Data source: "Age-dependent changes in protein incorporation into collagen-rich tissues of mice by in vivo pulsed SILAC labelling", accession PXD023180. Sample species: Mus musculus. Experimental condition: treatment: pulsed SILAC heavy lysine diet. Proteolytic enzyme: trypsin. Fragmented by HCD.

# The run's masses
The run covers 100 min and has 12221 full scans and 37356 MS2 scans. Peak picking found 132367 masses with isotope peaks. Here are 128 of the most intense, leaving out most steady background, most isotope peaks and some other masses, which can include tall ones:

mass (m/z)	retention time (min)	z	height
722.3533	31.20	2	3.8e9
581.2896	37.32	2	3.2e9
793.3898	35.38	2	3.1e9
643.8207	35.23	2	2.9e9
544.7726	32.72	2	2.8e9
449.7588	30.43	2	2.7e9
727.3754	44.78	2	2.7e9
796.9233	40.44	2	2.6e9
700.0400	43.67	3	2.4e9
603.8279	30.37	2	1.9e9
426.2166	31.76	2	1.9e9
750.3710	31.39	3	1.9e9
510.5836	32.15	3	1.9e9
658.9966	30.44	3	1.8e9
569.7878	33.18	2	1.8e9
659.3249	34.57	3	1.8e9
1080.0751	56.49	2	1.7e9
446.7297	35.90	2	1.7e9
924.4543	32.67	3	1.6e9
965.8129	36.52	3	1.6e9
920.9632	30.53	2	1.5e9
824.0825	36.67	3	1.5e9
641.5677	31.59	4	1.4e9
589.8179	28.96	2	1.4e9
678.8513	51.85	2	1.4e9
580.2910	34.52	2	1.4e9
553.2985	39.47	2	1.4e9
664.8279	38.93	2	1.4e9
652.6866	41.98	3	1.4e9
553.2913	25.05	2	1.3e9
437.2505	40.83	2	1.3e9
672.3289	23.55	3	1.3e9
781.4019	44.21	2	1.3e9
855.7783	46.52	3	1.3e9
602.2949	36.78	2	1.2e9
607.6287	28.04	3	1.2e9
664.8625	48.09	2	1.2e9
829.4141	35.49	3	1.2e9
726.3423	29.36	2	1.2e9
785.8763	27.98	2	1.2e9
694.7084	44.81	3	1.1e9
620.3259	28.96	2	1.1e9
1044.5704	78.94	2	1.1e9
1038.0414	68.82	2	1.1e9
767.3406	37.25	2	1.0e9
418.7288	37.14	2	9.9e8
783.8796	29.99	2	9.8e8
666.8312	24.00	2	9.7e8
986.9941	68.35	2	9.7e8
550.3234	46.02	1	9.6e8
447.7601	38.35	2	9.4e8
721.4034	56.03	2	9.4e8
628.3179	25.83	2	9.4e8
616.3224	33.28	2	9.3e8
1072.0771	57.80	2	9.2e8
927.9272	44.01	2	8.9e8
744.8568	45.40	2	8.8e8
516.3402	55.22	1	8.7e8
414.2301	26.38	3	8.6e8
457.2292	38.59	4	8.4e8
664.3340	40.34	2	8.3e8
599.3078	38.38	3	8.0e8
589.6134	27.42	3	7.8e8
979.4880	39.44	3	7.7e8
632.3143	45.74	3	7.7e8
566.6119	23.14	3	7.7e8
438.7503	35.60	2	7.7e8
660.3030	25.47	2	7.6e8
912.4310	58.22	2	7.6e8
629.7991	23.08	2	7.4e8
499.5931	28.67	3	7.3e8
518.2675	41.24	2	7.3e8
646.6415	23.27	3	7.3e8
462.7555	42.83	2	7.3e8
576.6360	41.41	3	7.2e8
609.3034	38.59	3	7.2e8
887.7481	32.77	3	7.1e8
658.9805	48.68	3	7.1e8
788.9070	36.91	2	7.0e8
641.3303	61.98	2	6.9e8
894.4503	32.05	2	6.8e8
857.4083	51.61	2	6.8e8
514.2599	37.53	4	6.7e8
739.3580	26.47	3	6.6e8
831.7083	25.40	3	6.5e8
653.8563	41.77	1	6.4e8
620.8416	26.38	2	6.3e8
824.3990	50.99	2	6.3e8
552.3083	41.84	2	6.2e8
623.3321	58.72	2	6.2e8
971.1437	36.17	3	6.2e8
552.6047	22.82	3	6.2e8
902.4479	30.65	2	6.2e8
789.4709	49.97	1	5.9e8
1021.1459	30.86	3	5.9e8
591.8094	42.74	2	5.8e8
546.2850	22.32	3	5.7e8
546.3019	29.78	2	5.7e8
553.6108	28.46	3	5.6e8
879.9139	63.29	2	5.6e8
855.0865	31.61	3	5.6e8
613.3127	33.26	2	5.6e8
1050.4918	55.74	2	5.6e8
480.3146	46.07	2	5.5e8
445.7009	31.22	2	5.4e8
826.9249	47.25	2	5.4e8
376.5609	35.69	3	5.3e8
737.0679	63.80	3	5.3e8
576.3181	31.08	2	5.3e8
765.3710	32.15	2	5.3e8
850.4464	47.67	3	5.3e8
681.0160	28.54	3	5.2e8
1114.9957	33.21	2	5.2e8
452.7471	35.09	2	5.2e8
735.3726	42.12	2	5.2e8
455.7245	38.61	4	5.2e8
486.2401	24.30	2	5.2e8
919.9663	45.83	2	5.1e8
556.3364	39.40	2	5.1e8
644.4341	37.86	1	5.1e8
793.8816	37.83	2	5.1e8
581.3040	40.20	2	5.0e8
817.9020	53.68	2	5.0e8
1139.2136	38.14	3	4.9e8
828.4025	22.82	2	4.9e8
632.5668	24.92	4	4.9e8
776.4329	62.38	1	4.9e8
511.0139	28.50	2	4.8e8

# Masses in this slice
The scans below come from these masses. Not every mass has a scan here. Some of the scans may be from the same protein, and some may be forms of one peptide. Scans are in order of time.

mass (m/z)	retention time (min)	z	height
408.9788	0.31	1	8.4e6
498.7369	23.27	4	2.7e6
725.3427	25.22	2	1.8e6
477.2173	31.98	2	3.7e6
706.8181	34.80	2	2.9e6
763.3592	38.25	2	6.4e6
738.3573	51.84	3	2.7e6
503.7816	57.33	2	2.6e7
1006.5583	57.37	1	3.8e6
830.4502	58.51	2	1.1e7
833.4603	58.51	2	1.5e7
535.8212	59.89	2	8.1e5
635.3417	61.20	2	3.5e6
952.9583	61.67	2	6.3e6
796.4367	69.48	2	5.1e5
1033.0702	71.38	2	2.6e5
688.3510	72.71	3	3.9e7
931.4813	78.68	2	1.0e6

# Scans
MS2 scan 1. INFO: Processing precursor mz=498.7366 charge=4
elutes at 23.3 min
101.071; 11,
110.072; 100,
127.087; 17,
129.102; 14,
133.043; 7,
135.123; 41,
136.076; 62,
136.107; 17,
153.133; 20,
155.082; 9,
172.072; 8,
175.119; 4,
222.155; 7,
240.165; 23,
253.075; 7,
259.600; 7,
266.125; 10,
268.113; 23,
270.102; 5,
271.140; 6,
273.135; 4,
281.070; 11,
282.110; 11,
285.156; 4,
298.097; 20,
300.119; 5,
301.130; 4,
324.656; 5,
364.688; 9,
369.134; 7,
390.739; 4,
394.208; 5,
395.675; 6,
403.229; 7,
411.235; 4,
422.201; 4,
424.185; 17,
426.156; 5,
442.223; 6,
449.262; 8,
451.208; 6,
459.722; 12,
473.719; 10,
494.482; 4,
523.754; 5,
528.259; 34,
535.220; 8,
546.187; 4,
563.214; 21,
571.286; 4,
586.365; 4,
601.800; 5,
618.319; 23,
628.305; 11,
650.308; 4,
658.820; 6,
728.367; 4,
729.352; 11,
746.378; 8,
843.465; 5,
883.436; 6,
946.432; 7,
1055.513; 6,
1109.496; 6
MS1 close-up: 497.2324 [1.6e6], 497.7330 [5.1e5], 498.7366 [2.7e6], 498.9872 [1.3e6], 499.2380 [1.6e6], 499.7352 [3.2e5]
Suggested sequence: C(+57.02)HAGHLNGVYHQGGTYSK(+6.02)
How sure: near certain, 99%
From: Fibrinogen gamma chain (Fgg, Q8VCM7)
Assignments: 101.07 = imm(Q), 110.07 = imm(H), 133.04 = a1+, 135.12 = y1-H2O+, 136.08 = imm(Y), 136.11 = y1-NH3+, 153.13 = y1+, 172.07 = internal NG, 222.16 = y2-H2O+, 240.17 = y2+, 266.13 = internal HQ, 270.10 = a2+, 271.14 = internal NGV, 273.14 = internal YH-CO, 282.11 = b5++, 285.16 = internal LNG, 298.10 = b2+, 301.13 = internal YH, 364.69 = y7-H2O++, 369.13 = b3+, 395.68 = b7++, 403.23 = y3+, 424.19 = b8++, 426.16 = b4+, 442.22 = y8++, 473.72 = b9++, 494.48 = precursor-NH3++++, 523.75 = y9++, 528.26 = internal VYHQ, 535.22 = a5+, 563.21 = b5+, 601.80 = y11++, 618.32 = y6+, 650.31 = y12-NH3++, 658.82 = y12++, 728.37 = y7-H2O+, 729.35 = y7-NH3+, 746.38 = y7+, 883.44 = y8+, 946.43 = b9+, 1109.50 = b10+

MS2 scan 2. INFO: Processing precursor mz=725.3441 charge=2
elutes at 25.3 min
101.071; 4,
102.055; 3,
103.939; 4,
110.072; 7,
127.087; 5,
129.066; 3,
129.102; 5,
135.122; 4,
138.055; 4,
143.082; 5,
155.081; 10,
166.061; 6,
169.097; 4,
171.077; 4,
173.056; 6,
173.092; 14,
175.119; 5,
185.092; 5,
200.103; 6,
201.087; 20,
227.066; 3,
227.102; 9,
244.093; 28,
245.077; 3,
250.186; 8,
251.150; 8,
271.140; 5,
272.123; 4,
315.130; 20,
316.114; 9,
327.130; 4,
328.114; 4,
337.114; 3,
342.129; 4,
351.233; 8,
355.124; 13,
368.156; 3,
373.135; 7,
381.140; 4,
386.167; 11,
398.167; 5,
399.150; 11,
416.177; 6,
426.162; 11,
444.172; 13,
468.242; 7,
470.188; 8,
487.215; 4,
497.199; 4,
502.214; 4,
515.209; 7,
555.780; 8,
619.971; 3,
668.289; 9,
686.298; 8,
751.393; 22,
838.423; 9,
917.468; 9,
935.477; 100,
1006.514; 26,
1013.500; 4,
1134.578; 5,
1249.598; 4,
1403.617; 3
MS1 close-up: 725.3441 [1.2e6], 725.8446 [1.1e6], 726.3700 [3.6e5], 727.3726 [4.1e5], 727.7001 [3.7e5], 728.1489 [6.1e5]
Suggested sequence: AEDGAAPSPSSETPK(+6.02)
How sure: near certain, 99%
From: Myristoylated alanine-rich C-kinase substrate (Marcks, P26645)
Assignments: 101.07 = internal GA-CO, 102.06 = imm(E), 129.07 = internal GA, 135.12 = y1-H2O+, 143.08 = internal AA, 169.10 = internal AP, 173.06 = internal DG, 173.09 = a2+, 185.09 = internal PS, 200.10 = internal GAA, 201.09 = b2+, 227.07 = internal ED-H2O, 244.09 = internal DGA, 245.08 = internal ED, 250.19 = y2+, 272.12 = internal SPS, 315.13 = internal DGAA, 316.11 = b3+, 351.23 = y3+, 355.12 = b4-H2O+, 373.14 = b4+, 416.18 = a5+, 426.16 = b5-H2O+, 444.17 = b5+, 468.24 = y9++, 487.22 = a6+, 497.20 = b6-H2O+, 502.21 = internal PSSET, 515.21 = b6+, 751.39 = y7+, 838.42 = y8+, 917.47 = y9-H2O+, 935.48 = y9+, 1006.51 = y10+, 1134.58 = y12+, 1249.60 = y13+

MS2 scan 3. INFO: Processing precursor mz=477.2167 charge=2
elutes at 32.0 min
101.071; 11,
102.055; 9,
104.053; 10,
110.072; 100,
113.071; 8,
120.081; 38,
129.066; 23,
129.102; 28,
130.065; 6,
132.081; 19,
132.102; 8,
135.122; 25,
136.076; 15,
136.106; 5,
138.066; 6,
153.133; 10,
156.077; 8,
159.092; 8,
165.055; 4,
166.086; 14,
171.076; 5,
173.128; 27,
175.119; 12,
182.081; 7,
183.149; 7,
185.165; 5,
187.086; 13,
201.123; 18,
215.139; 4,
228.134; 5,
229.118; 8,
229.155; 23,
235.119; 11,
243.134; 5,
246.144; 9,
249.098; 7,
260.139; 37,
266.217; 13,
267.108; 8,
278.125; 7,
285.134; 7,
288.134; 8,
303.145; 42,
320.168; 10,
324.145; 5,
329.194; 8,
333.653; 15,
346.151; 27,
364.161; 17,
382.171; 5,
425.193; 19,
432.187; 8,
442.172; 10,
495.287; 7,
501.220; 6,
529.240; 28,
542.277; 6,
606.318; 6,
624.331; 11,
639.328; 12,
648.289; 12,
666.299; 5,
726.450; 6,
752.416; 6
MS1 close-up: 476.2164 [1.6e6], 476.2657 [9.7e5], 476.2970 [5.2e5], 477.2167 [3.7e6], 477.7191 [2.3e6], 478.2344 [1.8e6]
Suggested sequence: TWHPEHF
How sure: very likely, 95%
From: Paxillin (Pxn, Q8VI36) (or a close relative)
Assignments: 102.06 = imm(E), 110.07 = imm(H), 120.08 = imm(F), 159.09 = imm(W), 166.09 = y1+, 260.14 = a2+, 285.13 = y2-H2O+, 288.13 = b2+, 303.15 = y2+, 333.65 = y5++, 346.15 = internal HPE-H2O, 364.16 = internal HPE, 425.19 = b3+, 432.19 = y3+, 501.22 = internal HPEH, 529.24 = y4+, 648.29 = y5-H2O+, 666.30 = y5+

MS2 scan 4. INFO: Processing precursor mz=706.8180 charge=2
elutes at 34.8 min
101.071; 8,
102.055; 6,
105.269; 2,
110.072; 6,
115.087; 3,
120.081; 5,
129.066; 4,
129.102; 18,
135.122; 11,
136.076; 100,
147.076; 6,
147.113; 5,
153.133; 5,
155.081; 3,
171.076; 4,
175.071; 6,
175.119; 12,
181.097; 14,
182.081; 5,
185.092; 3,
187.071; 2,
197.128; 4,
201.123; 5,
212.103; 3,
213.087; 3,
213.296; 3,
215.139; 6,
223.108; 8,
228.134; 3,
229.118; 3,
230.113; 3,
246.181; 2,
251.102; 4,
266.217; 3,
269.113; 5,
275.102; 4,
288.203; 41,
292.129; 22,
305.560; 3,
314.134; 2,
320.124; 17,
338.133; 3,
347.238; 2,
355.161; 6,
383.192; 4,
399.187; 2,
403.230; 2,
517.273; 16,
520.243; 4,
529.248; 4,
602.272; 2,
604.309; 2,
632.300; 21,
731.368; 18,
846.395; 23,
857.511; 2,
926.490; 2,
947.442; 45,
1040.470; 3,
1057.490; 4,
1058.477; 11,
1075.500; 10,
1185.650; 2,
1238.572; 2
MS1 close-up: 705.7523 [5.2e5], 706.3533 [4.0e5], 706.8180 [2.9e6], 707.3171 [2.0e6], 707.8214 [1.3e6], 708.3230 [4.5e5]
Suggested sequence: SSYQTDVDNDLR
How sure: near certain, 99%
From: Fibrinogen gamma chain (Fgg, Q8VCM7)
Assignments: 101.07 = imm(Q), 136.08 = imm(Y), 147.08 = a2+, 175.07 = b2+, 175.12 = y1+, 201.12 = internal DL-CO, 212.10 = internal QT-H2O, 223.11 = internal SY-CO, 229.12 = internal DL, 230.11 = internal QT, 251.10 = internal SY, 288.20 = y2+, 292.13 = internal YQ, 320.12 = b3-H2O+, 338.13 = b3+, 403.23 = y3+, 517.27 = y4+, 529.25 = y9-H2O++, 632.30 = y5+, 731.37 = y6+, 846.40 = y7+, 947.44 = y8+, 1057.49 = y9-H2O+, 1058.48 = y9-NH3+, 1075.50 = y9+, 1238.57 = y10+

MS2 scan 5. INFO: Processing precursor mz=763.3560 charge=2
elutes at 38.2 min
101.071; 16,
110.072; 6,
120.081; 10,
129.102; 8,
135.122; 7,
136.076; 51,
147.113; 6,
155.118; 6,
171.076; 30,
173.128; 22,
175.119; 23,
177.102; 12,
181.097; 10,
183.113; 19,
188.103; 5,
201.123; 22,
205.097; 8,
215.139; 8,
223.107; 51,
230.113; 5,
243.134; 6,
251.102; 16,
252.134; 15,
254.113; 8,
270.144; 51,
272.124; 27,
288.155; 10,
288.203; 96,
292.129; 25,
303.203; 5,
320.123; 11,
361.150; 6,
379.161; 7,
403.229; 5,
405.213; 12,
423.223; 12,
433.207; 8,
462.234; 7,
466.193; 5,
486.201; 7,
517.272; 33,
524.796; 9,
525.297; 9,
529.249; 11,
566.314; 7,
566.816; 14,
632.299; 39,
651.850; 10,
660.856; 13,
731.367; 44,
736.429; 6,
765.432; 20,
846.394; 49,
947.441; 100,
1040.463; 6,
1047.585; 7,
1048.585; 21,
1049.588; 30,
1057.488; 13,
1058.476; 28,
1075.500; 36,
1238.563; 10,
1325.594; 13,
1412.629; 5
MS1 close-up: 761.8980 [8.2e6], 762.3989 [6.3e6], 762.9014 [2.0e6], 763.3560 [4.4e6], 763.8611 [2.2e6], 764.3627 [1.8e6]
Compared with scan 4, the neutral mass is about 113.08 Da heavier. Shared peaks include scan 4's y3+, y4+, y5+, y6+, y7+, y8+, y9+ and y10+. Shifted by that mass: that scan's b2+ to 288.16 (b3+ here).
Suggested sequence: LSSYQTDVDNDLR
How sure: very likely, 90%
From: Fibrinogen gamma chain (Fgg, Q8VCM7)
Assignments: 101.07 = imm(Q), 136.08 = imm(Y), 173.13 = a2+, 175.12 = y1+, 183.11 = b2-H2O+, 201.12 = b2+, 223.11 = internal SY-CO, 230.11 = internal QT, 251.10 = internal SY, 270.14 = b3-H2O+, 288.16 = b3+, 288.20 = y2+, 292.13 = internal YQ, 361.15 = internal SYQ-H2O, 379.16 = internal SYQ, 403.23 = y3+, 433.21 = b4-H2O+, 466.19 = internal SSYQ, 517.27 = y4+, 529.25 = y9-H2O++, 632.30 = y5+, 731.37 = y6+, 846.39 = y7+, 947.44 = y8+, 1057.49 = y9-H2O+, 1058.48 = y9-NH3+, 1075.50 = y9+, 1238.56 = y10+, 1325.59 = y11+, 1412.63 = y12+

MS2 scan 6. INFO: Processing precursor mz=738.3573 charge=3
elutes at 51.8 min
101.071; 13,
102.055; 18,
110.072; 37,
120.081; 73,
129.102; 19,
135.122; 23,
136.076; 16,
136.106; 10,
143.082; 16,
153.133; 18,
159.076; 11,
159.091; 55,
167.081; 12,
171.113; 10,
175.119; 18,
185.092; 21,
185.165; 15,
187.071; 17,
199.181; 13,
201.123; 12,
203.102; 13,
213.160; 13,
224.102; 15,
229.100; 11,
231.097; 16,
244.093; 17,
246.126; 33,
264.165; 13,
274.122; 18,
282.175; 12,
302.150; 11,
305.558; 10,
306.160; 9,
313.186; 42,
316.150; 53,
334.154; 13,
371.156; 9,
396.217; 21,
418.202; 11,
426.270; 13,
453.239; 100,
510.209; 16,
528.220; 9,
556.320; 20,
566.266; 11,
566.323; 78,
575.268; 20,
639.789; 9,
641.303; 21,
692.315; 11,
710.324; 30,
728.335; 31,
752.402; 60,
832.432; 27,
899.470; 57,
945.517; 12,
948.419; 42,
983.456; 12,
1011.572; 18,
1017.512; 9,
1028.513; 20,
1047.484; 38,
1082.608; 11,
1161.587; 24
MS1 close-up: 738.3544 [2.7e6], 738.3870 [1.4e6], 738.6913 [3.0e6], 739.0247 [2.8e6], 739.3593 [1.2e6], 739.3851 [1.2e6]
Suggested sequence: EGFGHLSPTGTTEFWLGNEK(+6.02)
How sure: near certain, 99%
From: Fibrinogen gamma chain (Fgg, Q8VCM7)
Assignments: 102.06 = a1+, 110.07 = imm(H), 120.08 = imm(F), 135.12 = y1-H2O+, 136.11 = y1-NH3+, 153.13 = y1+, 159.08 = a2+, 159.09 = imm(W), 167.08 = internal SP-H2O, 171.11 = internal LG, 185.09 = internal SP, 187.07 = b2+, 201.12 = internal LS, 203.10 = internal TT, 231.10 = internal TE, 244.09 = internal NE, 264.17 = y2-H2O+, 282.18 = y2+, 306.16 = internal FW-CO, 334.15 = internal FW, 396.22 = y3+, 453.24 = y4+, 510.21 = b5-H2O+, 528.22 = b5+, 566.32 = y5+, 641.30 = b6+, 710.32 = b7-H2O+, 728.34 = b7+, 752.40 = y6+, 899.47 = y7+, 983.46 = b10+, 1028.51 = y8+

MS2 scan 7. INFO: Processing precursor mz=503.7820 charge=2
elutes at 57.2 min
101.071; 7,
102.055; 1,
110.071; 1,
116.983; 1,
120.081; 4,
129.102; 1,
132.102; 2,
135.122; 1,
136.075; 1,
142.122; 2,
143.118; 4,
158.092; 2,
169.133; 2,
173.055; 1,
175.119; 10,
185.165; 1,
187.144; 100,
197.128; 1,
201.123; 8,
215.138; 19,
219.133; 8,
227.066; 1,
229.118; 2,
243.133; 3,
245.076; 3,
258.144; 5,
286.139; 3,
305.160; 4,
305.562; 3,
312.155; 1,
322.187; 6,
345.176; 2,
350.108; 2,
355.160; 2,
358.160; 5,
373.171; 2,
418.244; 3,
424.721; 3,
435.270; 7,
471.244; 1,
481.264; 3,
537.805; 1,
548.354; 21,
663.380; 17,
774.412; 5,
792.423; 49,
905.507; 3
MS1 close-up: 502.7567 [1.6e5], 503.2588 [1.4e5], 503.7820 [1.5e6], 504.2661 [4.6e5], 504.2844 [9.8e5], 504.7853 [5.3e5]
Suggested sequence: TLEDILFR
How sure: near certain, 99%
From: Fibrinogen gamma chain (Fgg, Q8VCM7)
Assignments: 102.06 = imm(E), 120.08 = imm(F), 158.09 = y1-NH3+, 175.12 = y1+, 187.14 = a2+, 197.13 = b2-H2O+, 201.12 = internal DI-CO, 215.14 = b2+, 227.07 = internal ED-H2O, 229.12 = internal DI, 243.13 = internal LE, 245.08 = internal ED, 305.16 = y2-NH3+, 322.19 = y2+, 358.16 = internal LED, 418.24 = y3-NH3+, 435.27 = y3+, 471.24 = internal LEDI, 548.35 = y4+, 663.38 = y5+, 774.41 = y6-H2O+, 792.42 = y6+, 905.51 = y7+

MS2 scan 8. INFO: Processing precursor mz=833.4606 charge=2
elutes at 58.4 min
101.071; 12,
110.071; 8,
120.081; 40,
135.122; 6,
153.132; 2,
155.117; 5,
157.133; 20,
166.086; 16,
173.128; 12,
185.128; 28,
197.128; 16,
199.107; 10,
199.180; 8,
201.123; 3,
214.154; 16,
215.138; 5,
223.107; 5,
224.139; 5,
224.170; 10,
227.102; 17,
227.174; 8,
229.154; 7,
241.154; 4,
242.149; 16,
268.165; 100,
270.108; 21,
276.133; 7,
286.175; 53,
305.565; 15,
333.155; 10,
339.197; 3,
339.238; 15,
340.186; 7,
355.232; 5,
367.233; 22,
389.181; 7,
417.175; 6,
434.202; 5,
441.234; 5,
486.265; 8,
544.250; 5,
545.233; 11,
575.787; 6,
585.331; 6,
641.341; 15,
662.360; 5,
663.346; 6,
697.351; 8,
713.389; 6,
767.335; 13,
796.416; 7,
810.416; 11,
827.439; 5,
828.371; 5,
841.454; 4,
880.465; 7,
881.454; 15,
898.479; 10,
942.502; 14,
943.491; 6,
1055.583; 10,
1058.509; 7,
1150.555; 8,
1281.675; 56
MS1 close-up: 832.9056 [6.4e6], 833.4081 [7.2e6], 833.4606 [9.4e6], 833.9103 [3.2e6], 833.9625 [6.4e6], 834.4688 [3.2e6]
Suggested sequence: ALTVPELTQQVFDAK(+6.02)
How sure: near certain, 99%
From: Tubulin beta-5 chain (Tubb5, P99024)
Assignments: 101.07 = imm(Q), 120.08 = imm(F), 135.12 = y1-H2O+, 153.13 = y1+, 157.13 = a2+, 173.13 = internal TV-CO, 185.13 = b2+, 197.13 = internal VP, 199.11 = internal PE-CO, 201.12 = internal TV, 215.14 = internal LT, 224.17 = y2+, 227.10 = internal PE, 268.17 = b3-H2O+, 286.18 = b3+, 339.20 = y3+, 340.19 = internal PEL, 367.23 = b4-H2O+, 441.23 = internal PELT, 486.27 = y4+, 585.33 = y5+, 641.34 = y11++, 697.35 = internal PELTQQ, 713.39 = y6+, 841.45 = y7+, 942.50 = y8+, 1055.58 = y9+, 1281.68 = y11+

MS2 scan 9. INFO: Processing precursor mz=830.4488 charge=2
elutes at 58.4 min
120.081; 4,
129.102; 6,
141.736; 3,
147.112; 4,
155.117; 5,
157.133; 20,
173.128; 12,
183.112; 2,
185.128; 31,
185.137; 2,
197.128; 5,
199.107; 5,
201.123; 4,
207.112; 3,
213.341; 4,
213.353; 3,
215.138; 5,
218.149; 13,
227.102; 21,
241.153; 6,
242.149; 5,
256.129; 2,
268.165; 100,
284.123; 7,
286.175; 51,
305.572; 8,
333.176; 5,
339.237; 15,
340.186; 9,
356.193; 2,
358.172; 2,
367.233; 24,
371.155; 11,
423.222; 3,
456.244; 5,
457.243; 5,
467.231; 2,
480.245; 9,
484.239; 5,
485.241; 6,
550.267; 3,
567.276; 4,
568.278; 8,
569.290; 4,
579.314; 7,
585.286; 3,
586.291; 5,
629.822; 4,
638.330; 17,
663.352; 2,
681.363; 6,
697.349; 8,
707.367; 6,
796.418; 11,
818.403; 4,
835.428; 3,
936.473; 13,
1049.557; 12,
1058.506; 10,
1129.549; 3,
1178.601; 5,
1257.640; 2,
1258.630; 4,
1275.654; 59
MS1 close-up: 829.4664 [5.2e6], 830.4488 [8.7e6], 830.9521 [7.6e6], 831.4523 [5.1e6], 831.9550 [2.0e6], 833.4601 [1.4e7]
Relative to scan 8, the neutral mass is about 6.02 Da lighter. Shared peaks include that scan's b2+ and b3+. Moved by the same mass: that scan's y1+ to 147.11, y2+ to 218.15, y3+ to 333.18, y4+ to 480.25, y5+ to 579.31.
Suggested sequence: ALTVPELTQQVFDAK
How sure: near certain, 99%
From: Tubulin beta-5 chain (Tubb5, P99024)
Assignments: 120.08 = imm(F), 129.10 = y1-H2O+, 147.11 = y1+, 157.13 = a2+, 185.13 = b2+, 197.13 = internal VP, 199.11 = internal PE-CO, 201.12 = y2-NH3+, 215.14 = internal LT, 218.15 = y2+, 227.10 = internal PE, 268.17 = b3-H2O+, 286.18 = b3+, 333.18 = y3+, 340.19 = internal PEL, 356.19 = internal QQV, 358.17 = internal TQQ, 367.23 = b4-H2O+, 480.25 = y4+, 569.29 = internal PELTQ, 579.31 = y5+, 629.82 = y11-NH3++, 638.33 = y11++, 697.35 = internal PELTQQ, 707.37 = y6+, 818.40 = y7-NH3+, 835.43 = y7+, 936.47 = y8+, 1049.56 = y9+, 1178.60 = y10+, 1257.64 = y11-H2O+, 1258.63 = y11-NH3+, 1275.65 = y11+

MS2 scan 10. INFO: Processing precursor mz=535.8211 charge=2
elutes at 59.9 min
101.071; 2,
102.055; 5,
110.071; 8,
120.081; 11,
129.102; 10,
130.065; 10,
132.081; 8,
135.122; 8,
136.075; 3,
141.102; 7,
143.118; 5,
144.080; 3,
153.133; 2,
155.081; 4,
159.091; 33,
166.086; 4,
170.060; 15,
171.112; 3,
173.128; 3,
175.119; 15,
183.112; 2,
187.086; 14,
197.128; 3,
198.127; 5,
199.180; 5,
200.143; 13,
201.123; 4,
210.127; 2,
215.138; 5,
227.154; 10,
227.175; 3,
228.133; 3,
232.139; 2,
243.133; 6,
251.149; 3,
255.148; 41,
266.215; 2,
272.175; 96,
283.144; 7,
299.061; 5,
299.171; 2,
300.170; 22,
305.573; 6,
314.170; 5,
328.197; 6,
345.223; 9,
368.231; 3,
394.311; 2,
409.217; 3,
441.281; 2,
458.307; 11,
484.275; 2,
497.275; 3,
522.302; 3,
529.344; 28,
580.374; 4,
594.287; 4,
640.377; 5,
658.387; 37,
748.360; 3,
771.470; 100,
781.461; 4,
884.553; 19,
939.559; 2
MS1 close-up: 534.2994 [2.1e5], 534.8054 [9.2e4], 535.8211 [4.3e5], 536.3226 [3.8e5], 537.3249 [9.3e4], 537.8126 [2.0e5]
Suggested sequence: WIIEALGIR
How sure: near certain, 99%
From: Bifunctional glutamate/proline--tRNA ligase (Eprs1, Q8CGC7)
Assignments: 102.06 = imm(E), 143.12 = internal LG-CO, 159.09 = imm(W), 171.11 = internal LG, 175.12 = y1+, 199.18 = internal II-CO, 215.14 = internal IE-CO, 227.18 = internal II, 243.13 = internal IE, 272.18 = a2+, 300.17 = b2+, 314.17 = internal IEA, 328.20 = y3-NH3+, 345.22 = y3+, 441.28 = y4-NH3+, 458.31 = y4+, 529.34 = y5+, 640.38 = y6-H2O+, 658.39 = y6+, 771.47 = y7+, 884.55 = y8+

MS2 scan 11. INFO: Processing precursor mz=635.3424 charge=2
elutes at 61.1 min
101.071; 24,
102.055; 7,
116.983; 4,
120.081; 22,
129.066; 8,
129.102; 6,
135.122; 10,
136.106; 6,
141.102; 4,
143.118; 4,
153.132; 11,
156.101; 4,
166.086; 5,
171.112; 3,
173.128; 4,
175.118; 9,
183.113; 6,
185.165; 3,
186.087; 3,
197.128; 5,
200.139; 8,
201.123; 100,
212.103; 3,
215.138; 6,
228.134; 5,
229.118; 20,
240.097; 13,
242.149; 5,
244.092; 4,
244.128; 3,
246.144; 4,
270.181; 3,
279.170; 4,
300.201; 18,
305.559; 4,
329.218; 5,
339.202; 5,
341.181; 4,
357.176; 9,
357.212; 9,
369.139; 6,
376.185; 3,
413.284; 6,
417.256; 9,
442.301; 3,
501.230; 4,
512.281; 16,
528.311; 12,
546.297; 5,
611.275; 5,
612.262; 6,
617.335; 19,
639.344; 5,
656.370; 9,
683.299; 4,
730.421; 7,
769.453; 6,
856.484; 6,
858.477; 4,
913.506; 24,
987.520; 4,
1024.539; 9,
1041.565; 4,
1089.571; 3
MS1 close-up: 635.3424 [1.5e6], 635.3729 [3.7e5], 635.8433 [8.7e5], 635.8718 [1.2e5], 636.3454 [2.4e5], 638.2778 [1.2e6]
Suggested sequence: DIQGSLQDIFK(+6.02)
How sure: near certain, 99%
From: Cadherin-13 (Cdh13, Q9WTR5)
Assignments: 101.07 = imm(Q), 120.08 = imm(F), 135.12 = y1-H2O+, 136.11 = y1-NH3+, 153.13 = y1+, 186.09 = internal QG, 201.12 = a2+, 229.12 = b2+, 242.15 = internal IQ, 244.09 = internal QD, 300.20 = y2+, 357.18 = b3+, 376.19 = internal DIF, 413.28 = y3+, 501.23 = b5+, 512.28 = y9-H2O++, 528.31 = y4+, 639.34 = y5-NH3+, 656.37 = y5+, 769.45 = y6+, 856.48 = y7+, 913.51 = y8+, 1024.54 = y9-NH3+, 1041.57 = y9+

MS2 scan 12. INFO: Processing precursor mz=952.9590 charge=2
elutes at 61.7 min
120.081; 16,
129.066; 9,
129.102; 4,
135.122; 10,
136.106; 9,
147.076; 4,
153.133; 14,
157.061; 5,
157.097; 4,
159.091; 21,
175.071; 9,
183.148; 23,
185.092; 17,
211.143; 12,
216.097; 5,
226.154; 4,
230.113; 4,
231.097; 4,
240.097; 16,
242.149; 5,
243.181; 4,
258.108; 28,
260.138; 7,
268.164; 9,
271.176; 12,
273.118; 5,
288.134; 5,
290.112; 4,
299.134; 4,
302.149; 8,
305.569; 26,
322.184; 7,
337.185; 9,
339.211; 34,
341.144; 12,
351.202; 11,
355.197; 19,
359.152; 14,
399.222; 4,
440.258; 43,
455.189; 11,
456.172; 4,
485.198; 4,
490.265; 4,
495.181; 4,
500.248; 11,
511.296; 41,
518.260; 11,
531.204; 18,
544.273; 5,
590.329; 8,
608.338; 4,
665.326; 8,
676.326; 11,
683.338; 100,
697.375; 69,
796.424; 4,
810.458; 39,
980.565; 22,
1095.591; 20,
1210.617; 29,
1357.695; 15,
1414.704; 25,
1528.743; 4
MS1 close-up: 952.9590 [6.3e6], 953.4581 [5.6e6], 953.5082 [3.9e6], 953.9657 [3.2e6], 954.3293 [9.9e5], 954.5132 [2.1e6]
Suggested sequence: SSTTNGFDDGIIWATWK(+6.02)
How sure: near certain, 99%
From: Fibrinogen gamma chain (Fgg, Q8VCM7)
Assignments: 120.08 = imm(F), 135.12 = y1-H2O+, 136.11 = y1-NH3+, 147.08 = a2+, 153.13 = y1+, 157.06 = b2-H2O+, 159.09 = imm(W), 175.07 = b2+, 216.10 = internal TN, 258.11 = b3-H2O+, 260.14 = internal TW-CO, 273.12 = internal TNG, 288.13 = internal TW, 322.18 = y2-NH3+, 339.21 = y2+, 359.15 = b4-H2O+, 399.22 = internal DGII, 440.26 = y3+, 511.30 = y4+, 531.20 = b6-NH3+, 697.38 = y5+, 810.46 = y6+, 980.57 = y8+, 1095.59 = y9+, 1210.62 = y10+, 1357.70 = y11+, 1414.70 = y12+, 1528.74 = y13+

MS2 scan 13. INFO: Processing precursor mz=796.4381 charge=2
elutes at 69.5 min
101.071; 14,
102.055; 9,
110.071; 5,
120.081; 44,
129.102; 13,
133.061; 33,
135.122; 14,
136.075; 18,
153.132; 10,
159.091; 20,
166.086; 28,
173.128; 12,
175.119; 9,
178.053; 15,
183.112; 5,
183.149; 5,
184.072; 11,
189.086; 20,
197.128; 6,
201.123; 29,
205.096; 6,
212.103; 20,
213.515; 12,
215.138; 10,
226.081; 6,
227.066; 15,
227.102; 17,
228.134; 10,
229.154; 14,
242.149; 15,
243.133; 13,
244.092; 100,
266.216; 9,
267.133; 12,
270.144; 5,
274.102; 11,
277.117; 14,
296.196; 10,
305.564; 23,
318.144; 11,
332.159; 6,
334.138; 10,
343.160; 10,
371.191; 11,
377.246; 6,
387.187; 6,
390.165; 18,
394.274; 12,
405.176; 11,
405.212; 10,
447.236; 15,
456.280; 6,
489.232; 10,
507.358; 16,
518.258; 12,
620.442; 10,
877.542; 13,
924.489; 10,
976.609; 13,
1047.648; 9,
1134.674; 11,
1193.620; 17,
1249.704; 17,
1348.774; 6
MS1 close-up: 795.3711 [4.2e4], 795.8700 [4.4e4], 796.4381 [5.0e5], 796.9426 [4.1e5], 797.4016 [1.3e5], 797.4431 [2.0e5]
Suggested sequence: DQVDSAVQELLQLK(+6.02)
How sure: near certain, 99%
From: Bifunctional glutamate/proline--tRNA ligase (Eprs1, Q8CGC7)
Assignments: 101.07 = imm(Q), 102.06 = imm(E), 135.12 = y1-H2O+, 153.13 = y1+, 226.08 = b2-H2O+, 227.07 = b2-NH3+, 244.09 = b2+, 266.22 = y2+, 274.10 = internal DSA, 343.16 = b3+, 371.19 = internal QEL, 377.25 = y3-NH3+, 394.27 = y3+, 507.36 = y4+, 620.44 = y5+, 877.54 = y7+, 976.61 = y8+, 1047.65 = y9+, 1134.67 = y10+, 1249.70 = y11+, 1348.77 = y12+

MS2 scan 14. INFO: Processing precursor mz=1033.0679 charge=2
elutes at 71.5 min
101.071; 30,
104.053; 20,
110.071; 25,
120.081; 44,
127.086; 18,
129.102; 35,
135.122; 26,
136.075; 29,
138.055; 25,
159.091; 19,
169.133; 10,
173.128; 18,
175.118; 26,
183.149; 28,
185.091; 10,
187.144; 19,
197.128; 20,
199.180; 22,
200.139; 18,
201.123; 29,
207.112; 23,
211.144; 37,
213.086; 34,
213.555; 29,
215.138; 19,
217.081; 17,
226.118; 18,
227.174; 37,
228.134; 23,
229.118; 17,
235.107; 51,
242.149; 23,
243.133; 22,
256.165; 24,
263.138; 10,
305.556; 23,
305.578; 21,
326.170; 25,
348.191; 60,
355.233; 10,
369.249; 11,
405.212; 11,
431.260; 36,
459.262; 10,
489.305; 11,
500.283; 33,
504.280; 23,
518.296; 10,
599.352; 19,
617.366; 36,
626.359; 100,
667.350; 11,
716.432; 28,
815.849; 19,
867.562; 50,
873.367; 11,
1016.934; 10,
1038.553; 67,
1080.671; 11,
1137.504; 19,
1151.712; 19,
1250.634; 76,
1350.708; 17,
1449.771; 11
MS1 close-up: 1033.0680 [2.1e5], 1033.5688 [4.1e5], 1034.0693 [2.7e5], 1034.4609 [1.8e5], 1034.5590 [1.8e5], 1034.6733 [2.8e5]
Suggested sequence: SFLIGVVVPDPDSLPSFAAK(+6.02)
How sure: very likely, 90%
From: Long-chain-fatty-acid--CoA ligase 5 (Acsl5, Q8JZR0)
Assignments: 120.08 = imm(F), 135.12 = y1-H2O+, 207.11 = a2+, 235.11 = b2+, 256.17 = internal GVV, 348.19 = b3+, 355.23 = internal GVVV, 369.25 = internal IGVV, 500.28 = b5-H2O+, 518.30 = b5+, 599.35 = b6-H2O+, 617.37 = b6+, 626.36 = y6+, 716.43 = b7+, 1038.55 = y10+, 1250.63 = y12+

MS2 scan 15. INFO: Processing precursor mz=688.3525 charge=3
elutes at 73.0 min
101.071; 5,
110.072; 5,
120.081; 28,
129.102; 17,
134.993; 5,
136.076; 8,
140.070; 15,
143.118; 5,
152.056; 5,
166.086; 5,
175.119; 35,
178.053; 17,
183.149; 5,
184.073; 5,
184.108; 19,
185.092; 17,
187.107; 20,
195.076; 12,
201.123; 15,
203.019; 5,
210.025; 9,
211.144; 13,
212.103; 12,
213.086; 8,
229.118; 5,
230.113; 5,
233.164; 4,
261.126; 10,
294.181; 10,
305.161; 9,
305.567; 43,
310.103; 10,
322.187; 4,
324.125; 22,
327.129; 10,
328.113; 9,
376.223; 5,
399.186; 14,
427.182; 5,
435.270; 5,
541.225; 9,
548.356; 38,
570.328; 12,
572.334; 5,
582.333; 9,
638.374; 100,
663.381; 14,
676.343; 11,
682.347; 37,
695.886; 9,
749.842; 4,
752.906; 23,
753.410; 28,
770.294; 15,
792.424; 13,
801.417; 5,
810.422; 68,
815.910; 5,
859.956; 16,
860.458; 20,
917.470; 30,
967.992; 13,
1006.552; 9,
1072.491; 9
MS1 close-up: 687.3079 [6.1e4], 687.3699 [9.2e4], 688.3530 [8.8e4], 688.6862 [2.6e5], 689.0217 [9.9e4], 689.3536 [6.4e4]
Against scan 7, this peptide measures about 1056.49 Da heavier. Shared peaks include that scan's y1+, y2+, y3+, y4+, y5+ and y6+.
Suggested sequence: QTDVDNDLRTLEDILFR
How sure: near certain, 99%
From: Fibrinogen gamma chain (Fgg, Q8VCM7)
Assignments: 101.07 = a1+, 120.08 = imm(F), 175.12 = y1+, 201.12 = internal DL-CO, 212.10 = b2-H2O+, 213.09 = b2-NH3+, 229.12 = internal DL, 230.11 = b2+, 305.16 = y2-NH3+, 322.19 = y2+, 327.13 = b3-H2O+, 328.11 = b3-NH3+, 427.18 = b4-NH3+, 435.27 = y3+, 541.23 = b5-H2O+, 548.36 = y4+, 638.37 = y10++, 663.38 = y5+, 682.35 = precursor-H2O+++, 695.89 = y11++, 749.84 = b13-NH3++, 752.91 = y12++, 753.41 = y12++ 13C, 770.29 = b7-H2O+, 792.42 = y6+, 801.42 = y13-H2O++, 810.42 = y13++, 859.96 = y14++, 860.46 = y14++ 13C, 917.47 = y15++, 967.99 = y16++, 1006.55 = y8+

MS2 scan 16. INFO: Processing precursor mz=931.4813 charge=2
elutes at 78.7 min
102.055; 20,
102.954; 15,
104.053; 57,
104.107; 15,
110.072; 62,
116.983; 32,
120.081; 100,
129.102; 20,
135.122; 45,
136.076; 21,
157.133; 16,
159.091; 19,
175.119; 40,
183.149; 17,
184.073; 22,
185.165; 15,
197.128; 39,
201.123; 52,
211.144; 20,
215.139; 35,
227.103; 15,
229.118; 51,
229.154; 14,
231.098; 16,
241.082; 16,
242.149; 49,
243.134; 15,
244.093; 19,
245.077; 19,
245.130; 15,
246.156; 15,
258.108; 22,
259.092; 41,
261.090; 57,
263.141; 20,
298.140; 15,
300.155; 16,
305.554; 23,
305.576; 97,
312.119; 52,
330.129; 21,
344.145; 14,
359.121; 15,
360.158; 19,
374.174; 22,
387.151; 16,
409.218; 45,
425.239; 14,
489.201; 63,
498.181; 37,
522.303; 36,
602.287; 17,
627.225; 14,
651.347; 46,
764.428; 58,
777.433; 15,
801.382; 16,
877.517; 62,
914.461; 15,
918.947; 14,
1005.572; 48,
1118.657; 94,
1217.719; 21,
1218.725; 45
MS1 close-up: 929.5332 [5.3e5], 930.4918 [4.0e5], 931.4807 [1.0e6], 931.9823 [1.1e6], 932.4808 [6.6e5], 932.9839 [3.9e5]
Suggested sequence: EEAADEVLQILELYAR
How sure: near certain, 99%
From: Bifunctional glutamate/proline--tRNA ligase (Eprs1, Q8CGC7)
Assignments: 102.06 = a1+, 136.08 = imm(Y), 175.12 = y1+, 231.10 = a2+, 241.08 = b2-H2O+, 246.16 = y2+, 258.11 = internal AAD, 259.09 = b2+, 312.12 = b3-H2O+, 330.13 = b3+, 344.15 = internal DEV, 387.15 = internal EAAD, 409.22 = y3+, 498.18 = b5-H2O+, 522.30 = y4+, 627.23 = b6-H2O+, 651.35 = y5+, 764.43 = y6+, 877.52 = y7+, 1005.57 = y8+, 1118.66 = y9+, 1217.72 = y10+

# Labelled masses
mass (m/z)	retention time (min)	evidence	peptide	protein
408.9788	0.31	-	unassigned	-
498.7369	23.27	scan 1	C(+57.02)HAGHLNGVYHQGGTYSK(+6.02)	Fgg
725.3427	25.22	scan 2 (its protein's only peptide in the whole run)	AEDGAAPSPSSETPK(+6.02)	Marcks (rests on one peptide)
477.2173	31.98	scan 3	TWHPEHF	Pxn (or a close relative)
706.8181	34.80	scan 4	SSYQTDVDNDLR	Fgg
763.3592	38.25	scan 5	LSSYQTDVDNDLR	Fgg
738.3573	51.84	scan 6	EGFGHLSPTGTTEFWLGNEK(+6.02)	Fgg
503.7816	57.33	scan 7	TLEDILFR	Fgg
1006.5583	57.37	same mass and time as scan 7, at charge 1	TLEDILFR	Fgg
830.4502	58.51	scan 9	ALTVPELTQQVFDAK	Tubb5
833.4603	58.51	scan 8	ALTVPELTQQVFDAK(+6.02)	Tubb5
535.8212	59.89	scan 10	WIIEALGIR	Eprs1
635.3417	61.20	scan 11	DIQGSLQDIFK(+6.02)	Cdh13
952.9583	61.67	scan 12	SSTTNGFDDGIIWATWK(+6.02)	Fgg
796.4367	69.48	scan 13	DQVDSAVQELLQLK(+6.02)	Eprs1
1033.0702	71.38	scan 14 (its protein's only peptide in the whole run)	SFLIGVVVPDPDSLPSFAAK(+6.02)	Acsl5 (rests on one peptide)
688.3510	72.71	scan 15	QTDVDNDLRTLEDILFR	Fgg
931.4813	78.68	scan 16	EEAADEVLQILELYAR	Eprs1

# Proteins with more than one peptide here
- Scans 1, 4, 5, 6, 7, 12 and 15: 7 peptides of Fibrinogen gamma chain (Fgg, Q8VCM7). These scans cover residues 54-74, 238-257 and 364-398 of its 436 residues.
- Scans 10, 13 and 16: 3 peptides of Bifunctional glutamate/proline--tRNA ligase (Eprs1, Q8CGC7). These scans cover residues 408-416, 926-939 and 1180-1195 of its 1512 residues.